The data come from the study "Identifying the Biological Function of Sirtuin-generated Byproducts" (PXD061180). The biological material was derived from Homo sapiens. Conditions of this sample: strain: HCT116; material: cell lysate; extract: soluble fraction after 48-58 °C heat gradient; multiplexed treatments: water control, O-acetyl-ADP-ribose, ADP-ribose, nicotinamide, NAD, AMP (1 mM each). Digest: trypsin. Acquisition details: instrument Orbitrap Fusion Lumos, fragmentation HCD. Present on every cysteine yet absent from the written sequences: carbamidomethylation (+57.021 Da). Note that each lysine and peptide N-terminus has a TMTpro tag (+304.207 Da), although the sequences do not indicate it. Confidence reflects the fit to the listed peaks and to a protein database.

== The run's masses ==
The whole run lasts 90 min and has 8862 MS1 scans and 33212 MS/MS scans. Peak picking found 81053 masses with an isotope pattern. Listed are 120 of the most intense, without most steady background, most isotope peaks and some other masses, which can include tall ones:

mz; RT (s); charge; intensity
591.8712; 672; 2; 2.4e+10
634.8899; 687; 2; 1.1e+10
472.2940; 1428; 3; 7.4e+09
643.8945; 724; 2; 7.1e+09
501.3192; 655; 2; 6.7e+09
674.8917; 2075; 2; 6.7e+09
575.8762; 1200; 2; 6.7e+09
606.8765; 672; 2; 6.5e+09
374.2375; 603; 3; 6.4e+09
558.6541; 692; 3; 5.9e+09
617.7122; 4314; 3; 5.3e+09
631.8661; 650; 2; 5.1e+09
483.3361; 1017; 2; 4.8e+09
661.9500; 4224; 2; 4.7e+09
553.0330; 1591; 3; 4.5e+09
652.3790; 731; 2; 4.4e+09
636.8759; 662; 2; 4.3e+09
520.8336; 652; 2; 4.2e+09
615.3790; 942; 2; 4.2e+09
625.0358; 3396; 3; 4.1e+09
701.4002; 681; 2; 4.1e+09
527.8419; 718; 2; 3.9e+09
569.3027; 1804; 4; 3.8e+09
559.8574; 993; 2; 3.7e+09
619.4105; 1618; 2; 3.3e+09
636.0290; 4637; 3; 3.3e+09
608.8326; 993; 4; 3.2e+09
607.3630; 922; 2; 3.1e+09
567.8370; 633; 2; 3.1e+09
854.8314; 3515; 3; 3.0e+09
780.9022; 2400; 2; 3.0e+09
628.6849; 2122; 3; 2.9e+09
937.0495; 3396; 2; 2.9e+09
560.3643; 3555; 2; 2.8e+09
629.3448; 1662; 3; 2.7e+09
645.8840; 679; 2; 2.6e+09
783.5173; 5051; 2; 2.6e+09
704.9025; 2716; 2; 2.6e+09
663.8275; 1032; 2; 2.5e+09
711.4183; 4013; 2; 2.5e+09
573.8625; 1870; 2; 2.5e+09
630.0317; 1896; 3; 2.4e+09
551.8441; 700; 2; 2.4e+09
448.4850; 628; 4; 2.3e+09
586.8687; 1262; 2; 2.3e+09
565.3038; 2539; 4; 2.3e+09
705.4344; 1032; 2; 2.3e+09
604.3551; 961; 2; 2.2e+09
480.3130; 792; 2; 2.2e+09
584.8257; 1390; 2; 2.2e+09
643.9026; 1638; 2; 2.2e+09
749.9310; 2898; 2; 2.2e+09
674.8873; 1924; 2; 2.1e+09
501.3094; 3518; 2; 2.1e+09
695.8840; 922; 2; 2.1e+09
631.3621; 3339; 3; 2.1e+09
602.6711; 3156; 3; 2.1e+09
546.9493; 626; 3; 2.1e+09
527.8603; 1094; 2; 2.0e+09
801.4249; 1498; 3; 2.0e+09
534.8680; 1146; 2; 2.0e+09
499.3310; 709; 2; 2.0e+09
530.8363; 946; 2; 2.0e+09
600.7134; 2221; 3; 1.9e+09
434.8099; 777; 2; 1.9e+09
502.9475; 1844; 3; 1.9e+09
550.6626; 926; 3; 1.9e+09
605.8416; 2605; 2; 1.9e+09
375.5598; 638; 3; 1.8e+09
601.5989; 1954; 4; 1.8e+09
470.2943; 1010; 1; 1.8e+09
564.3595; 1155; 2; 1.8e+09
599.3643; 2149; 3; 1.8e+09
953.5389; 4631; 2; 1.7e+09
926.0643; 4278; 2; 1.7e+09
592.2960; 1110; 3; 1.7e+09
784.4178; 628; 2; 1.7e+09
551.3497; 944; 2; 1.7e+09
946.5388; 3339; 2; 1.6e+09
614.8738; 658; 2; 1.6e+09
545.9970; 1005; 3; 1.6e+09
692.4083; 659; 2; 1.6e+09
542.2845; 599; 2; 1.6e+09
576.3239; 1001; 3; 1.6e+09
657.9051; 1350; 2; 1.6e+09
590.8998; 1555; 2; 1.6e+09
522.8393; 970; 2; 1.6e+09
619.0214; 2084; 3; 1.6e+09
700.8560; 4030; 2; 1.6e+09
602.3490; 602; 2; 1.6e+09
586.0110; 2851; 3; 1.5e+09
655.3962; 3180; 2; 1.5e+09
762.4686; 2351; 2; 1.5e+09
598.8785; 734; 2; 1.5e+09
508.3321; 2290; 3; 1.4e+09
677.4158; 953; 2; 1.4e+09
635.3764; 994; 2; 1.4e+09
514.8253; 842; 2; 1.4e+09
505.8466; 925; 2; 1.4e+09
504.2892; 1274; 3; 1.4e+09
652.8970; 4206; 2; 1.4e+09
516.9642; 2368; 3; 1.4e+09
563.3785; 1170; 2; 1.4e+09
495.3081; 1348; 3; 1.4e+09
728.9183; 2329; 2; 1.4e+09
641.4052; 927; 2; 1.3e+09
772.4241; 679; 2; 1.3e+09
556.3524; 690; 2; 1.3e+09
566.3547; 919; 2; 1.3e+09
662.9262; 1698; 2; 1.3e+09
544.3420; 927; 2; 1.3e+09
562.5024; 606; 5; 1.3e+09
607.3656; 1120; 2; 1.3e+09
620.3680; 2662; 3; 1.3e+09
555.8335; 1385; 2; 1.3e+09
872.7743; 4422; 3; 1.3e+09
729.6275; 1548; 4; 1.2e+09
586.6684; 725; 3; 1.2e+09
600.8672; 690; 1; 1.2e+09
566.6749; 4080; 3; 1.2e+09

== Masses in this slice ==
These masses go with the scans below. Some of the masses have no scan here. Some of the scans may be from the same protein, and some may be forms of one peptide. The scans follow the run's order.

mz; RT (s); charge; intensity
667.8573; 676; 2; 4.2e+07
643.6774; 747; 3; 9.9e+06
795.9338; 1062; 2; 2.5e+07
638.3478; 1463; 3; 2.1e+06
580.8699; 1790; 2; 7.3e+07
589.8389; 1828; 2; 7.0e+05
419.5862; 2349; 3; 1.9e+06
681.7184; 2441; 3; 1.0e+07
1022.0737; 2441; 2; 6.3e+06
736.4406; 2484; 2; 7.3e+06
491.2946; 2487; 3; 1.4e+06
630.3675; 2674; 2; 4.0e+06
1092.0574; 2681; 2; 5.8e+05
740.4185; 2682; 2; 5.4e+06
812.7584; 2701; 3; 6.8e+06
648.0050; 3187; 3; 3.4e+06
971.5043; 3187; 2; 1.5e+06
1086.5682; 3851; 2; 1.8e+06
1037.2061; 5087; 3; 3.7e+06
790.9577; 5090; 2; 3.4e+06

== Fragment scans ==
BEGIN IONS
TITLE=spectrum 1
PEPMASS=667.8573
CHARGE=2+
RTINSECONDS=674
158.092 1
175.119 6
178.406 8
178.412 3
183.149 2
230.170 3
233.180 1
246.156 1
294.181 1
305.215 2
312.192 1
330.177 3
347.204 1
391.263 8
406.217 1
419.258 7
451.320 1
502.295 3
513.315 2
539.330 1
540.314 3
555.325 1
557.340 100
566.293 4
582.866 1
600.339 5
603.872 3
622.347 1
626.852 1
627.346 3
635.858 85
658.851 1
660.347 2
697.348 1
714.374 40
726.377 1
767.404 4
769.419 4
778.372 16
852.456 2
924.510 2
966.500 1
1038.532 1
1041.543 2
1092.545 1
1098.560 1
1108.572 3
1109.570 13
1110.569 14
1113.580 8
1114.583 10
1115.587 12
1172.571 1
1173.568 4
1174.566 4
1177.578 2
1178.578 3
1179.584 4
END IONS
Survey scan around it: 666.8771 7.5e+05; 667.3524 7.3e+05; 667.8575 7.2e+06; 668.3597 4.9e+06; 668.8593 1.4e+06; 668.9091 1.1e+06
Putative peptide: NM(+15.99)PDPITAR, probability 99%
Protein: Serine hydrolase RBBP9 (RBBP9, O75884)
Annotation: 557.340: y5 | 635.858: prec-64^2 | 714.374: b4-64 | 778.372: b4 | 391.263: a1 | 419.258: b1 | 175.119: y1 | 566.293: b2 | 769.419: y7 | 330.177: y3-17 | 502.295: b2-64 | 540.314: y5-17 | 305.215: intact tag | 852.456: y8-64 | 924.510: b6-64 | 246.156: y2 | 312.192: int(PIT) | 539.330: y5-18 | 347.204: y3 | 658.851: prec-18^2 | 294.181: int(PIT-18) | 158.092: y1-17

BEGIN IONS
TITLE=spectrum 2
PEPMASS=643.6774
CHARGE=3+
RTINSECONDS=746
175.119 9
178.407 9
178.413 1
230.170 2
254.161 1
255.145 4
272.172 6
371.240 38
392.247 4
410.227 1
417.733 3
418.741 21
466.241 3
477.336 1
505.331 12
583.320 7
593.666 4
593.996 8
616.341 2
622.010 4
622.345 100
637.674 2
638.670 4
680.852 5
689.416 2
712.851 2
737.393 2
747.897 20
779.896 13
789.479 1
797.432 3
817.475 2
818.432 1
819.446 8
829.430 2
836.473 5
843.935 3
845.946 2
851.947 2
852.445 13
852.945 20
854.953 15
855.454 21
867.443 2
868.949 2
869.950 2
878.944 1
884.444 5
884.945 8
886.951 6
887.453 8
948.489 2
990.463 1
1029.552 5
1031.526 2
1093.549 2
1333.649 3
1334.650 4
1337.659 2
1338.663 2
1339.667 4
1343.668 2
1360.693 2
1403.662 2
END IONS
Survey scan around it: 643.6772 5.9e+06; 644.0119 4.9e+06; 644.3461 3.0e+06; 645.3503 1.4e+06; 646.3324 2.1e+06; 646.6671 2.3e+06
Putative peptide: SLPSQM(+15.99)EPRPDVPR, probability 99%
Protein: E3 ubiquitin-protein ligase CBL (CBL, P22681)
Annotation: 622.345: prec-64^3 | 371.240: y3 | 418.741: y7^2 | 779.896: b11^2 | 505.331: b2 | 175.119: y1 | 819.446: y7-17 | 583.320: y5 | 272.172: y2 | 836.473: y7 | 1029.552: b7-64 | 680.852: y12-64^2 | 255.145: y2-17 | 392.247: b1 | 466.241: int(PRPD) | 689.416: b4 | 1093.549: b7 | 829.430: b12^2 | 712.851: y12^2 | 948.489: y8-17 | 817.475: b5 | 637.674: prec-18^3 | 868.949: b13-18^2 | 1360.693: y12-64 | 410.227: y7-17^2 | 254.161: y2-18 | 789.479: a5 | 477.336: a2

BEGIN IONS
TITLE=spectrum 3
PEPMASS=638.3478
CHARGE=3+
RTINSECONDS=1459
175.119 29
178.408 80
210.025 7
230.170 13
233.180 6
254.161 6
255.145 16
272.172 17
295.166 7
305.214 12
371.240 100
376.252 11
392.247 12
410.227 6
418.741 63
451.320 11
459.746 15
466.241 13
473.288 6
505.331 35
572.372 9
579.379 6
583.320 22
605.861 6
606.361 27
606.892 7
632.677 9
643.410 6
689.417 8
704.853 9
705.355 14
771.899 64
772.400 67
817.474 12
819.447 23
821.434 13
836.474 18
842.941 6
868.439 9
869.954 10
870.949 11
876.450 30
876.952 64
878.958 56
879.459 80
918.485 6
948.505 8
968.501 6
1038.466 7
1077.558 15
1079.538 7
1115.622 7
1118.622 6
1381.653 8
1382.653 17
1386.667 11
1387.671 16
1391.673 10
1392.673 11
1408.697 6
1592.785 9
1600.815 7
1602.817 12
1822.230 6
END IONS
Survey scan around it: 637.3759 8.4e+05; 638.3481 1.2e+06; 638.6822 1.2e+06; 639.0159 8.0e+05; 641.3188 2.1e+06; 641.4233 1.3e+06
Compared with scan 2, the neutral mass is about 15.99 Da lighter. The peaks in common include that scan's b4, b5, y1, y2, y3, y5, y7 and y7^2. Shifted by that mass, divided by the ion's charge: scan 2's b7 to 1077.558, b11^2 to 771.899, b12^2 to 821.434, y12^2 to 704.853.
Putative peptide: SLPSQMEPRPDVPR, probability 99%
Protein: E3 ubiquitin-protein ligase CBL (CBL, P22681)
Annotation: 371.240: y3 | 772.400: b11^2 13C | 771.899: b11^2 | 418.741: y7^2 | 505.331: b2 | 175.119: y1 | 819.447: y7-17 | 583.320: y5 | 836.474: y7 | 272.172: y2 | 255.145: y2-17 | 1077.558: b7 | 705.355: y12^2 13C | 821.434: b12^2 | 466.241: int(PRPD) | 817.474: b5 | 305.214: intact tag | 392.247: b1 | 1392.673: y12-17 13C | 1391.673: y12-17 | 869.954: b13^2 | 704.853: y12^2 | 632.677: prec-17^3 | 689.417: b4 | 948.505: b6 | 1079.538: y9-17 | 1408.697: y12 | 254.161: y2-18 | 410.227: y7-17^2

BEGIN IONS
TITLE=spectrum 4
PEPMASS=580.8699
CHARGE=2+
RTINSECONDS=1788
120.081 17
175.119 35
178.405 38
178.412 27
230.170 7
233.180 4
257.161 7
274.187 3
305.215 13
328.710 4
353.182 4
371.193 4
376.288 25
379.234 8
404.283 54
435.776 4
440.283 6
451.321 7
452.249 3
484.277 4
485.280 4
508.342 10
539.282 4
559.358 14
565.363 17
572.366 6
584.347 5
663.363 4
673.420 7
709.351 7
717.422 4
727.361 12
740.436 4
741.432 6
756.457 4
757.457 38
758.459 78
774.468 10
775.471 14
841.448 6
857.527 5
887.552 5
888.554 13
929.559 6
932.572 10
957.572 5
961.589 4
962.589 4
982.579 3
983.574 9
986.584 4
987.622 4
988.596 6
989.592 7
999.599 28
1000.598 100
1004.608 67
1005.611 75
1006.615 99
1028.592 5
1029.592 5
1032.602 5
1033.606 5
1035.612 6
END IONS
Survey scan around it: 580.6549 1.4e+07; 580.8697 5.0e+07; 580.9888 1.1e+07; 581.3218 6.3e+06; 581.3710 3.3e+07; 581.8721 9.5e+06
Putative peptide: VPTATLVR, probability 99%
Protein: Prostaglandin F2 receptor negative regulator (PTGFRN, Q9P2B2)
Annotation: 404.283: b1 | 757.457: y7 | 175.119: y1 | 376.288: a1 | 559.358: y5 | 305.215: intact tag | 774.468: b5 | 379.234: y7^2 | 257.161: y2-17 | 673.420: b4 | 887.552: b6 | 756.457: b5-18 | 371.193: int(PTAT) | 484.277: int(PTATL) | 740.436: y7-17 | 274.187: y2

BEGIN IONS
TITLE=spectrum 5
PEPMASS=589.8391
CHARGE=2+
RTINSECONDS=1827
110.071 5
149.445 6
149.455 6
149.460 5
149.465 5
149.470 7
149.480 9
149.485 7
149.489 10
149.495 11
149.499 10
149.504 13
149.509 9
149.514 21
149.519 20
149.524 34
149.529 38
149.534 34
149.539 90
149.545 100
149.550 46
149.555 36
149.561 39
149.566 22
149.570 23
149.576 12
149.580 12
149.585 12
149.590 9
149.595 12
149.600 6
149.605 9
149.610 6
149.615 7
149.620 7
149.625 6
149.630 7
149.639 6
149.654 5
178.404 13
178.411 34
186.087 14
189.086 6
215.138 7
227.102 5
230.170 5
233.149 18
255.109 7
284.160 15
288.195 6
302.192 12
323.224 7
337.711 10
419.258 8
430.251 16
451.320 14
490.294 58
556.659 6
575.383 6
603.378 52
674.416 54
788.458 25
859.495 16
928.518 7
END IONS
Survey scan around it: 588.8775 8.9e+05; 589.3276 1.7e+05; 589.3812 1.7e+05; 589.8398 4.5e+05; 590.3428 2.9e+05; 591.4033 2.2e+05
Putative peptide: NAIANASTL, probability 99%
Protein: U2 small nuclear ribonucleoprotein A' (SNRPA1, P09661)
Annotation: 490.294: b2 | 674.416: b4 | 603.378: b3 | 788.458: b5 | 233.149: y2 | 859.495: b6 | 419.258: b1 | 928.518: b7-18 | 215.138: y2-18 | 575.383: a3

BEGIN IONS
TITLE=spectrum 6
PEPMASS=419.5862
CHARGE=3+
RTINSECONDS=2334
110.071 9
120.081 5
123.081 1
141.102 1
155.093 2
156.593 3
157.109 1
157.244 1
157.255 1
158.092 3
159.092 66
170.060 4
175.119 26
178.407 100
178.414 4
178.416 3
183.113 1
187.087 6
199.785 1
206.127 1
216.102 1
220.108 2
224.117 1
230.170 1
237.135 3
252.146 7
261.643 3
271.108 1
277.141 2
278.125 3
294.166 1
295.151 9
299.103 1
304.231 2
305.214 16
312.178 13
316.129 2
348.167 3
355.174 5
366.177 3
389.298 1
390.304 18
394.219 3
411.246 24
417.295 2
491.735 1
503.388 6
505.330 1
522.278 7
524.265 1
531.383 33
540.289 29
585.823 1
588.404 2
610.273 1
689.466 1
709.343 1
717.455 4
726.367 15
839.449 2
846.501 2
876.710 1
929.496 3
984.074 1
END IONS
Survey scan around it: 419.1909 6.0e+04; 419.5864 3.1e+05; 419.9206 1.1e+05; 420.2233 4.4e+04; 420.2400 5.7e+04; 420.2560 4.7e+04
Putative peptide: LLWEVHR, probability 99%
Protein: Prostaglandin F2 receptor negative regulator (PTGFRN, Q9P2B2)
Annotation: 159.092: Imm-W | 531.383: b2 | 540.289: y4 | 175.119: y1 | 411.246: y3 | 390.304: a1 | 305.214: intact tag | 726.367: y5 | 312.178: y2 | 110.071: Imm-H | 295.151: y2-17 | 522.278: y4-18 | 503.388: a2 | 355.174: y5-17^2 | 717.455: b3 | 237.135: int(VH) | 158.092: y1-17 | 348.167: int(EVH-18) | 156.593: y2^2 | 366.177: int(EVH) | 394.219: y3-17 | 261.643: y4-18^2 | 839.449: y6 | 846.501: b4 | 316.129: int(WE) | 157.109: y1-18 | 206.127: y3^2 | 689.466: a3 | 294.166: y2-18 | 709.343: y5-17

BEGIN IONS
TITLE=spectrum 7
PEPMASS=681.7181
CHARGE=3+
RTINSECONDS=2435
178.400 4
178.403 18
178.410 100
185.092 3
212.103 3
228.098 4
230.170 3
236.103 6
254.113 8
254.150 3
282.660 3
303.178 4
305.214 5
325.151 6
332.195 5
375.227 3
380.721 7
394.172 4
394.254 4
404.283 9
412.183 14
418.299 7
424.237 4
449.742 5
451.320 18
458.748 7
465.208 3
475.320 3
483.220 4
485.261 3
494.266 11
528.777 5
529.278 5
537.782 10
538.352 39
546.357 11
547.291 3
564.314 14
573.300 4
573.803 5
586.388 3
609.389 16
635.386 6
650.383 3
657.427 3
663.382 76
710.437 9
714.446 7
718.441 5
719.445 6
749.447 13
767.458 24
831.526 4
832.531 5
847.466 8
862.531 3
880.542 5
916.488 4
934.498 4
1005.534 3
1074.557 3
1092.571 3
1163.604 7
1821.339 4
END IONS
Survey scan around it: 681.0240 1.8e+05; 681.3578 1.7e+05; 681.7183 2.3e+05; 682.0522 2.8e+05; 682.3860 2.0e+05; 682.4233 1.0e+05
Putative peptide: VCVPSSASALGTASK, probability 99%
Protein: E3 ubiquitin-protein ligase CBL (CBL, P22681)
Annotation: 663.382: b3 | 538.352: y2 | 767.458: y5 | 451.320: y1 | 609.389: y3 | 564.314: b2 | 749.447: y5-18 | 710.437: y4 | 404.283: b1 | 847.466: b5 | 1163.604: b9 | 635.386: a3 | 305.214: intact tag | 880.542: y6 | 934.498: b6 | 916.488: b6-18 | 1005.534: b7 | 862.531: y6-18 | 375.227: y5-18^2 | 185.092: int(PS) | 547.291: y14^3 | 1074.557: b8-18 | 1092.571: b8

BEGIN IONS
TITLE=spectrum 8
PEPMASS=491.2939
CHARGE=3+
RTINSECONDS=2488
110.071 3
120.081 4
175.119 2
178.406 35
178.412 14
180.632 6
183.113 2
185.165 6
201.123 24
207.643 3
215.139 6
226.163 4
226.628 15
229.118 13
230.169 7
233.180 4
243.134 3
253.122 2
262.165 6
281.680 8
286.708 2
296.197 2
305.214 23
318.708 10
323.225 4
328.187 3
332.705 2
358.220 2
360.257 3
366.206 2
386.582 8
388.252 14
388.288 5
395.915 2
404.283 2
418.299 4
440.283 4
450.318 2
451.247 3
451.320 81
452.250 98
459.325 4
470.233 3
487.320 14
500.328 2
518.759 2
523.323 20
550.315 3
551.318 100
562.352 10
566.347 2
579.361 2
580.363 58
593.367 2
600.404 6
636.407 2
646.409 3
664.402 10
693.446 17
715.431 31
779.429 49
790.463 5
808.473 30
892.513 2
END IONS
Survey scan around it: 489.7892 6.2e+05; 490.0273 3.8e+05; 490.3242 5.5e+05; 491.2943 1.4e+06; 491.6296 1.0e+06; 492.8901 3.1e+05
Putative peptide: M(+15.99)VIDLEK, probability 99%
Protein: Pre-mRNA-splicing factor SYF2 (SYF2, O95926)
Annotation: 551.318: b2 | 452.250: b1 | 451.320: y1 | 580.363: y2 | 779.429: b4 | 715.431: b4-64 | 808.473: y4 | 201.123: int(ID-28) | 305.214: intact tag | 523.323: a2 | 693.446: y3 | 487.320: b2-64 | 229.118: int(ID) | 562.352: y2-18 | 664.402: b3 | 281.680: y2-18^2 | 600.404: b3-64 | 215.139: int(LE-28) | 790.463: y4-18 | 226.163: y1^2 | 328.187: int(VID) | 243.134: int(LE) | 636.407: a3 | 892.513: b5

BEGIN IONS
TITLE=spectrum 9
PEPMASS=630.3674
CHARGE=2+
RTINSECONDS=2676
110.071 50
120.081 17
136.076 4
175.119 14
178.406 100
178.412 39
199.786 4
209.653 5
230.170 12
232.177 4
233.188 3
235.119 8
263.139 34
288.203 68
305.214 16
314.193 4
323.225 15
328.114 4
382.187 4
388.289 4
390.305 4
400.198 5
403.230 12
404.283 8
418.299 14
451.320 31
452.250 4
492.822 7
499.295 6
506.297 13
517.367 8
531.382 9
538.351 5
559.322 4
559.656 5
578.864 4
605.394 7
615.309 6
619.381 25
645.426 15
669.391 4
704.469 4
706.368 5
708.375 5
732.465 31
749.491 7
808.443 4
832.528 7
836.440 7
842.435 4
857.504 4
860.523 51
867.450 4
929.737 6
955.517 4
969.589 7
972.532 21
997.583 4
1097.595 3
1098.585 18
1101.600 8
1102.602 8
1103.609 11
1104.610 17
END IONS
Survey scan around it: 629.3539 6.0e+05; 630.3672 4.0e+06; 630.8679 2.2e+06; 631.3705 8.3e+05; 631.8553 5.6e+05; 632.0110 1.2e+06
Putative peptide: LLNPDDLR, probability 95%
Protein: Ankyrin repeat and LEM domain-containing protein 2 (ANKLE2, Q86XL3)
Annotation: 288.203: y2 | 972.532: b6 | 305.214: intact tag | 645.426: b3 | 175.119: y1 | 418.299: b1 | 403.230: y3 | 531.382: b2 | 615.309: y5 | 857.504: b5 | 390.305: a1 | 328.114: int(PDD) | 842.435: y7

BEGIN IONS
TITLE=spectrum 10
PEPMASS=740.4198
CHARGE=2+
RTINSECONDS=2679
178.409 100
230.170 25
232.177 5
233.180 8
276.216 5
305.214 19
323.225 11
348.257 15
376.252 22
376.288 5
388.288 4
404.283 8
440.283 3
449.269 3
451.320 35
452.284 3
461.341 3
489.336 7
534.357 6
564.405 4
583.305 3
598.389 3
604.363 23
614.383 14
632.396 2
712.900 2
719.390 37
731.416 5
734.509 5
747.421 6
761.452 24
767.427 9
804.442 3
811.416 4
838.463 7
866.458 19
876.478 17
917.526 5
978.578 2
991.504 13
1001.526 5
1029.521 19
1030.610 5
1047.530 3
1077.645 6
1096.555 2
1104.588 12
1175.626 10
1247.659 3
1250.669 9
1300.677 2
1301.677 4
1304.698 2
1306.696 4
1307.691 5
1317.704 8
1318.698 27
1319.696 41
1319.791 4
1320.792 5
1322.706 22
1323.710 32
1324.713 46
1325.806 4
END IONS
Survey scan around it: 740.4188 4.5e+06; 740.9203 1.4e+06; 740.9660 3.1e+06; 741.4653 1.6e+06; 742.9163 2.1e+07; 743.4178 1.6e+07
Putative peptide: ALDDFYK, probability 99%
Protein: Protein pelota homolog (PELO, Q9BRX2)
Annotation: 719.390: b4 | 451.320: y1 | 761.452: y3 | 604.363: b3 | 376.252: b1 | 305.214: intact tag | 1029.521: b6 | 866.458: b5 | 876.478: y4 | 348.257: a1 | 614.383: y2 | 991.504: y5 | 1104.588: y6 | 489.336: b2 | 838.463: a5 | 1001.526: a6 | 731.416: prec-18^2 | 461.341: a2

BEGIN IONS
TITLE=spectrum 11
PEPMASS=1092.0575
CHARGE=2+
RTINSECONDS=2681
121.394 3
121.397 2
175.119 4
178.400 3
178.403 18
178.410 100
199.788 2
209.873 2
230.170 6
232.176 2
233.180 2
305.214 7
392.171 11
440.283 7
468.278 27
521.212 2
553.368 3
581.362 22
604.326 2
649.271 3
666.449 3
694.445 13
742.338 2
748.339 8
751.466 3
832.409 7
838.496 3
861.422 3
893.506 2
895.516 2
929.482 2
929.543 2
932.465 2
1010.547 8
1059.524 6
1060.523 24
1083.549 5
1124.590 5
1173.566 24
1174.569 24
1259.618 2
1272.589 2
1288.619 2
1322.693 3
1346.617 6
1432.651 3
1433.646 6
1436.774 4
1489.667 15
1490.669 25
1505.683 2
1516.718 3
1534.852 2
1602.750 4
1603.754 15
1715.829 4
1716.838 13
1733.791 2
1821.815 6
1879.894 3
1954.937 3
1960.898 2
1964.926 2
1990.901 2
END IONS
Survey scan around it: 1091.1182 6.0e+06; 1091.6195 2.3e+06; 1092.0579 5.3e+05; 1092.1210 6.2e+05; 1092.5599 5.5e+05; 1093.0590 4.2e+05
Putative peptide: YLIGSGDNPTIVQEGCR, probability 99%
Protein: Ankyrin repeat and LEM domain-containing protein 2 (ANKLE2, Q86XL3)
Annotation: 468.278: b1 | 1490.669: y14 13C | 1174.569: y10 13C | 1173.566: y10 | 581.362: b2 | 1489.667: y14 | 694.445: b3 | 392.171: y3 | 1010.547: b7 | 748.339: y6 | 305.214: intact tag | 440.283: a1 | 1059.524: y9 | 1124.590: b8 | 1083.549: prec-17^2 | 1602.750: y15 | 1715.829: y16 | 175.119: y1 | 751.466: b4 | 861.422: y7 | 1432.651: y13 | 553.368: a2 | 838.496: b5 | 649.271: y5 | 666.449: a3 | 1322.693: b10 | 895.516: b6 | 1534.852: b12 | 521.212: y4

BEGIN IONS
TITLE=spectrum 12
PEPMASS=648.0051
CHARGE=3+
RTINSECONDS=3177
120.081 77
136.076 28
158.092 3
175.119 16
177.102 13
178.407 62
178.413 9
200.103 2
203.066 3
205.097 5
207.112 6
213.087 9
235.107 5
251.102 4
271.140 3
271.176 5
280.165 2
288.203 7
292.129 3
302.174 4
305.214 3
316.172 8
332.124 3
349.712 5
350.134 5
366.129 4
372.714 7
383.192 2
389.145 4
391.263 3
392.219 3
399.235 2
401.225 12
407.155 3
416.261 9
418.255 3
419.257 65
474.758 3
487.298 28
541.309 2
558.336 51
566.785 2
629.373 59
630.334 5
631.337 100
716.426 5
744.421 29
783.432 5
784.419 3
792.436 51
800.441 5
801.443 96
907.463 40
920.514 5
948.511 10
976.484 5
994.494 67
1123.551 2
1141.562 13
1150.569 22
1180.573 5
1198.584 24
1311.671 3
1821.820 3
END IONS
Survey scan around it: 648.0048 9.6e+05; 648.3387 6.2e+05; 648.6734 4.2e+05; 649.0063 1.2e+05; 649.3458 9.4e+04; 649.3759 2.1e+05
Putative peptide: NPDLGFSDYAAAQLR, probability 99%
Protein: Pre-mRNA-splicing factor SYF2 (SYF2, O95926)
Annotation: 631.337: b3 | 801.443: b5 | 120.081: Imm-F | 994.494: y9 | 419.257: b1 | 629.373: y6 | 558.336: y5 | 792.436: y7 | 907.463: y8 | 744.421: b4 | 487.298: y4 | 136.076: Imm-Y | 1198.584: y11 | 1150.569: b8 | 175.119: y1 | 1141.562: y10 | 177.102: int(GF-28) | 948.511: b6 | 213.087: int(PD) | 416.261: y3 | 288.203: y2 | 207.112: int(FS-28) | 205.097: int(GF) | 1180.573: y11-18 | 976.484: y9-18 | 235.107: int(FS) | 350.134: int(FSD) | 271.176: y2-17 | 716.426: a4 | 783.432: b5-18 | 920.514: a6 | 366.129: int(SDY) | 305.214: intact tag | 203.066: int(SD) | 158.092: y1-17 | 332.124: int(FSD-18) | 784.419: b5-17 | 271.140: int(AAQ) | 407.155: int(GFSD) | 391.263: a1 | 292.129: int(GFS) | 1311.671: y12 | 200.103: int(AQ) | 1123.551: y10-18 | 541.309: y5-17 | 399.235: y3-17 | 383.192: int(PDLG)

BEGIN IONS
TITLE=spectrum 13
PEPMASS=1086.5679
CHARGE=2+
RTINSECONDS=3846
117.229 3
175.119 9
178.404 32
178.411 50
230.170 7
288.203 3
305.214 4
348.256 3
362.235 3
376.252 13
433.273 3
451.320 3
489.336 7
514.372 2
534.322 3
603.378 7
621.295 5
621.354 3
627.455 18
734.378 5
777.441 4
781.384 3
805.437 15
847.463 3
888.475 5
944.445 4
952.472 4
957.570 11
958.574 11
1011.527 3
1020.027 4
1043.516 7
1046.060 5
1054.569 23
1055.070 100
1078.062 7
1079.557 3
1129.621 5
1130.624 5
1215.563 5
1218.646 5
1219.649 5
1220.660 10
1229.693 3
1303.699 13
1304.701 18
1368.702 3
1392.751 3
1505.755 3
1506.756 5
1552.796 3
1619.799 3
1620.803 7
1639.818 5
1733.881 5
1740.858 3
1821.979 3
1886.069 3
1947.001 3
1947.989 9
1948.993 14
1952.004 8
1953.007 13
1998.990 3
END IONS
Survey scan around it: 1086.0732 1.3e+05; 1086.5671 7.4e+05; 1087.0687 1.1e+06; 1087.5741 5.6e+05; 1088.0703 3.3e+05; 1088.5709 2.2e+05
Putative peptide: ALNSDM(+15.99)PLYILSSSQGR, probability 99%
Protein: Nonsense-mediated mRNA decay factor SMG8 (SMG8, Q8ND04)
Annotation: 1054.569: prec-64^2 | 1304.701: y12-64 13C | 805.437: b5 | 1303.699: y12-64 | 376.252: b1 | 1220.660: y11 | 175.119: y1 | 489.336: b2 | 1078.062: prec-17^2 | 603.378: b3 | 734.378: y7 | 1506.756: y14-64 13C | 888.475: b6-64 | 621.295: y6 | 305.214: intact tag | 952.472: b6 | 777.441: a5 | 348.256: a1 | 1619.799: y15-64 | 1505.755: y14-64 | 847.463: y8

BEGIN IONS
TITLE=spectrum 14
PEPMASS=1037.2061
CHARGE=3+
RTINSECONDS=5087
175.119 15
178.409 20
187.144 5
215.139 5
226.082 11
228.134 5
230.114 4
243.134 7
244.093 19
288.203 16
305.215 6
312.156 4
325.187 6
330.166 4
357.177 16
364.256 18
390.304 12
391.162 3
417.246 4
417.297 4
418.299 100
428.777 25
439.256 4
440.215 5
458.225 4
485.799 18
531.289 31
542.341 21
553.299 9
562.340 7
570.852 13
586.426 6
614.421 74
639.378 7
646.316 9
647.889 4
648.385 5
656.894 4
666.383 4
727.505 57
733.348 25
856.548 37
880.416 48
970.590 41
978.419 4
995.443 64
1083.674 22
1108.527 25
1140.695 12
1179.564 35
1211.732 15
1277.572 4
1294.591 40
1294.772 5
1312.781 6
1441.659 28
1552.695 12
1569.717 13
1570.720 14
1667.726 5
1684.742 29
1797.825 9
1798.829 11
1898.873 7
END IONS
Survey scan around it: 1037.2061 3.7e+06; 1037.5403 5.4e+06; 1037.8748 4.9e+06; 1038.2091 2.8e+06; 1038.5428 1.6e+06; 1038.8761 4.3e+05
Putative peptide: IPVIENLGATLDQFDAIDFSDNEIR, probability 99%
Protein: U2 small nuclear ribonucleoprotein A' (SNRPA1, P09661)
Annotation: 418.299: b1 | 614.421: b3 | 995.443: y8 | 727.505: b4 | 880.416: y7 | 970.590: b6 | 1294.591: y11 | 856.548: b5 | 1179.564: y10 | 531.289: y4 | 1684.742: y14 | 1441.659: y12 | 1108.527: y9 | 733.348: y6 | 1083.674: b7 | 244.093: int(EN) | 288.203: y2 | 357.177: int(IEN) | 175.119: y1 | 1211.732: b9 | 1570.720: y13 13C | 1569.717: y13 | 390.304: a1 | 1552.695: y13-17 | 1140.695: b8 | 1798.829: y15 13C | 226.082: int(EN-18) | 646.316: y5 | 1797.825: y15 | 553.299: int(PVIEN) | 243.134: int(IE) | 1898.873: y16 | 586.426: a3 | 305.215: intact tag | 1312.781: b10 | 187.144: int(TL-28) | 1294.772: b10-18 | 215.139: int(TL) | 228.134: int(NL) | 1667.726: y14-17 | 439.256: int(PVIE) | 666.383: int(PVIENL) | 978.419: y8-17 | 330.166: int(TLD) | 458.225: int(TLDQ) | 1277.572: y11-17 | 230.114: int(GAT) | 312.156: int(TLD-18) | 417.246: y3 | 391.162: int(DQF)

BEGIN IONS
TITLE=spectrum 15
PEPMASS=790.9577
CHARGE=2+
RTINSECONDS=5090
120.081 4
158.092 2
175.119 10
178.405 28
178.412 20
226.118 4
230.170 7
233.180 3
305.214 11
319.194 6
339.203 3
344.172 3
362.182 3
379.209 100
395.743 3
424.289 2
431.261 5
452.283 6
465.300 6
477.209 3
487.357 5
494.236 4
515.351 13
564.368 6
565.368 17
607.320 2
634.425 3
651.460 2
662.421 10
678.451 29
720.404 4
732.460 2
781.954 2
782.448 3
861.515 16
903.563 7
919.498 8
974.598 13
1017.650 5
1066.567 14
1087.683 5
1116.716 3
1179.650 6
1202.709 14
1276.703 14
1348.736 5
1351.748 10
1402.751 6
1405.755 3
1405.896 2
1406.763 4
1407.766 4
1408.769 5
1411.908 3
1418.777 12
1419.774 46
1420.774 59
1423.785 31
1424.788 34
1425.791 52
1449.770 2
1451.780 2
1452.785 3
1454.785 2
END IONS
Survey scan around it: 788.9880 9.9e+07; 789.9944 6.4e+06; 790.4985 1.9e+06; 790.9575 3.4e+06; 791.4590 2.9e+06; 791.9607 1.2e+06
Putative peptide: PLFQALIDGFR, probability 99%
Protein: E3 ubiquitin-protein ligase CBL (CBL, P22681)
Annotation: 379.209: y3 | 861.515: b5 | 1202.709: b8 | 1066.567: y9 | 515.351: b2 | 974.598: b6 | 305.214: intact tag | 175.119: y1 | 662.421: b3 | 919.498: y8 | 1179.650: y10 | 487.357: a2 | 1087.683: b7 | 494.236: y4 | 120.081: Imm-F | 720.404: y6 | 634.425: a3 | 782.448: prec-17^2 | 477.209: y4-17 | 362.182: y3-17 | 158.092: y1-17 | 607.320: y5 | 781.954: prec-18^2

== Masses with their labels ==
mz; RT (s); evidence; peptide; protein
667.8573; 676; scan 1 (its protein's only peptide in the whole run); NM(+15.99)PDPITAR; RBBP9 (rests on one peptide)
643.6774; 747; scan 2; SLPSQM(+15.99)EPRPDVPR; CBL
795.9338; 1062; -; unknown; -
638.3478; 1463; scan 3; SLPSQMEPRPDVPR; CBL
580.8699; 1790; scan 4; VPTATLVR; PTGFRN
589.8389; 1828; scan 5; NAIANASTL; SNRPA1
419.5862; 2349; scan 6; LLWEVHR; PTGFRN
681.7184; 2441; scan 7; VCVPSSASALGTASK; CBL
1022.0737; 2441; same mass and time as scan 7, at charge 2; VCVPSSASALGTASK; CBL
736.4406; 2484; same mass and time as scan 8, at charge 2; M(+15.99)VIDLEK; SYF2
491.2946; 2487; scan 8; M(+15.99)VIDLEK; SYF2
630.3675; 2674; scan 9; LLNPDDLR; ANKLE2
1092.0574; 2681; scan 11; YLIGSGDNPTIVQEGCR; ANKLE2
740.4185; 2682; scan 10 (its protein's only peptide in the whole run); ALDDFYK; PELO (rests on one peptide)
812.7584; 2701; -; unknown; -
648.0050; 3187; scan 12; NPDLGFSDYAAAQLR; SYF2
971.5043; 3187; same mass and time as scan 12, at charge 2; NPDLGFSDYAAAQLR; SYF2
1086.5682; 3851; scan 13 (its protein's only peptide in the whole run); ALNSDM(+15.99)PLYILSSSQGR; SMG8 (rests on one peptide)
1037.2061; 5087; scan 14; IPVIENLGATLDQFDAIDFSDNEIR; SNRPA1
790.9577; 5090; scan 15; PLFQALIDGFR; CBL

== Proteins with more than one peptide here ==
- Scans 2, 3, 7 and 15: 3 peptides of E3 ubiquitin-protein ligase CBL (CBL, P22681). These scans cover residues 323-333, 507-521 and 623-636 of its 906 residues.
- Scans 4 and 6: 2 peptides of Prostaglandin F2 receptor negative regulator (PTGFRN, Q9P2B2). These scans cover residues 26-33 and 183-189 of its 879 residues.
- Scans 5 and 14: 2 peptides of U2 small nuclear ribonucleoprotein A' (SNRPA1, P09661). These scans cover residues 31-55 and 206-214 of its 255 residues.
- Scans 8 and 12: 2 peptides of Pre-mRNA-splicing factor SYF2 (SYF2, O95926). These scans cover residues 119-133 and 182-188 of its 243 residues.
- Scans 9 and 11: 2 peptides of Ankyrin repeat and LEM domain-containing protein 2 (ANKLE2, Q86XL3). These scans cover residues 74-81 and 335-351 of its 938 residues.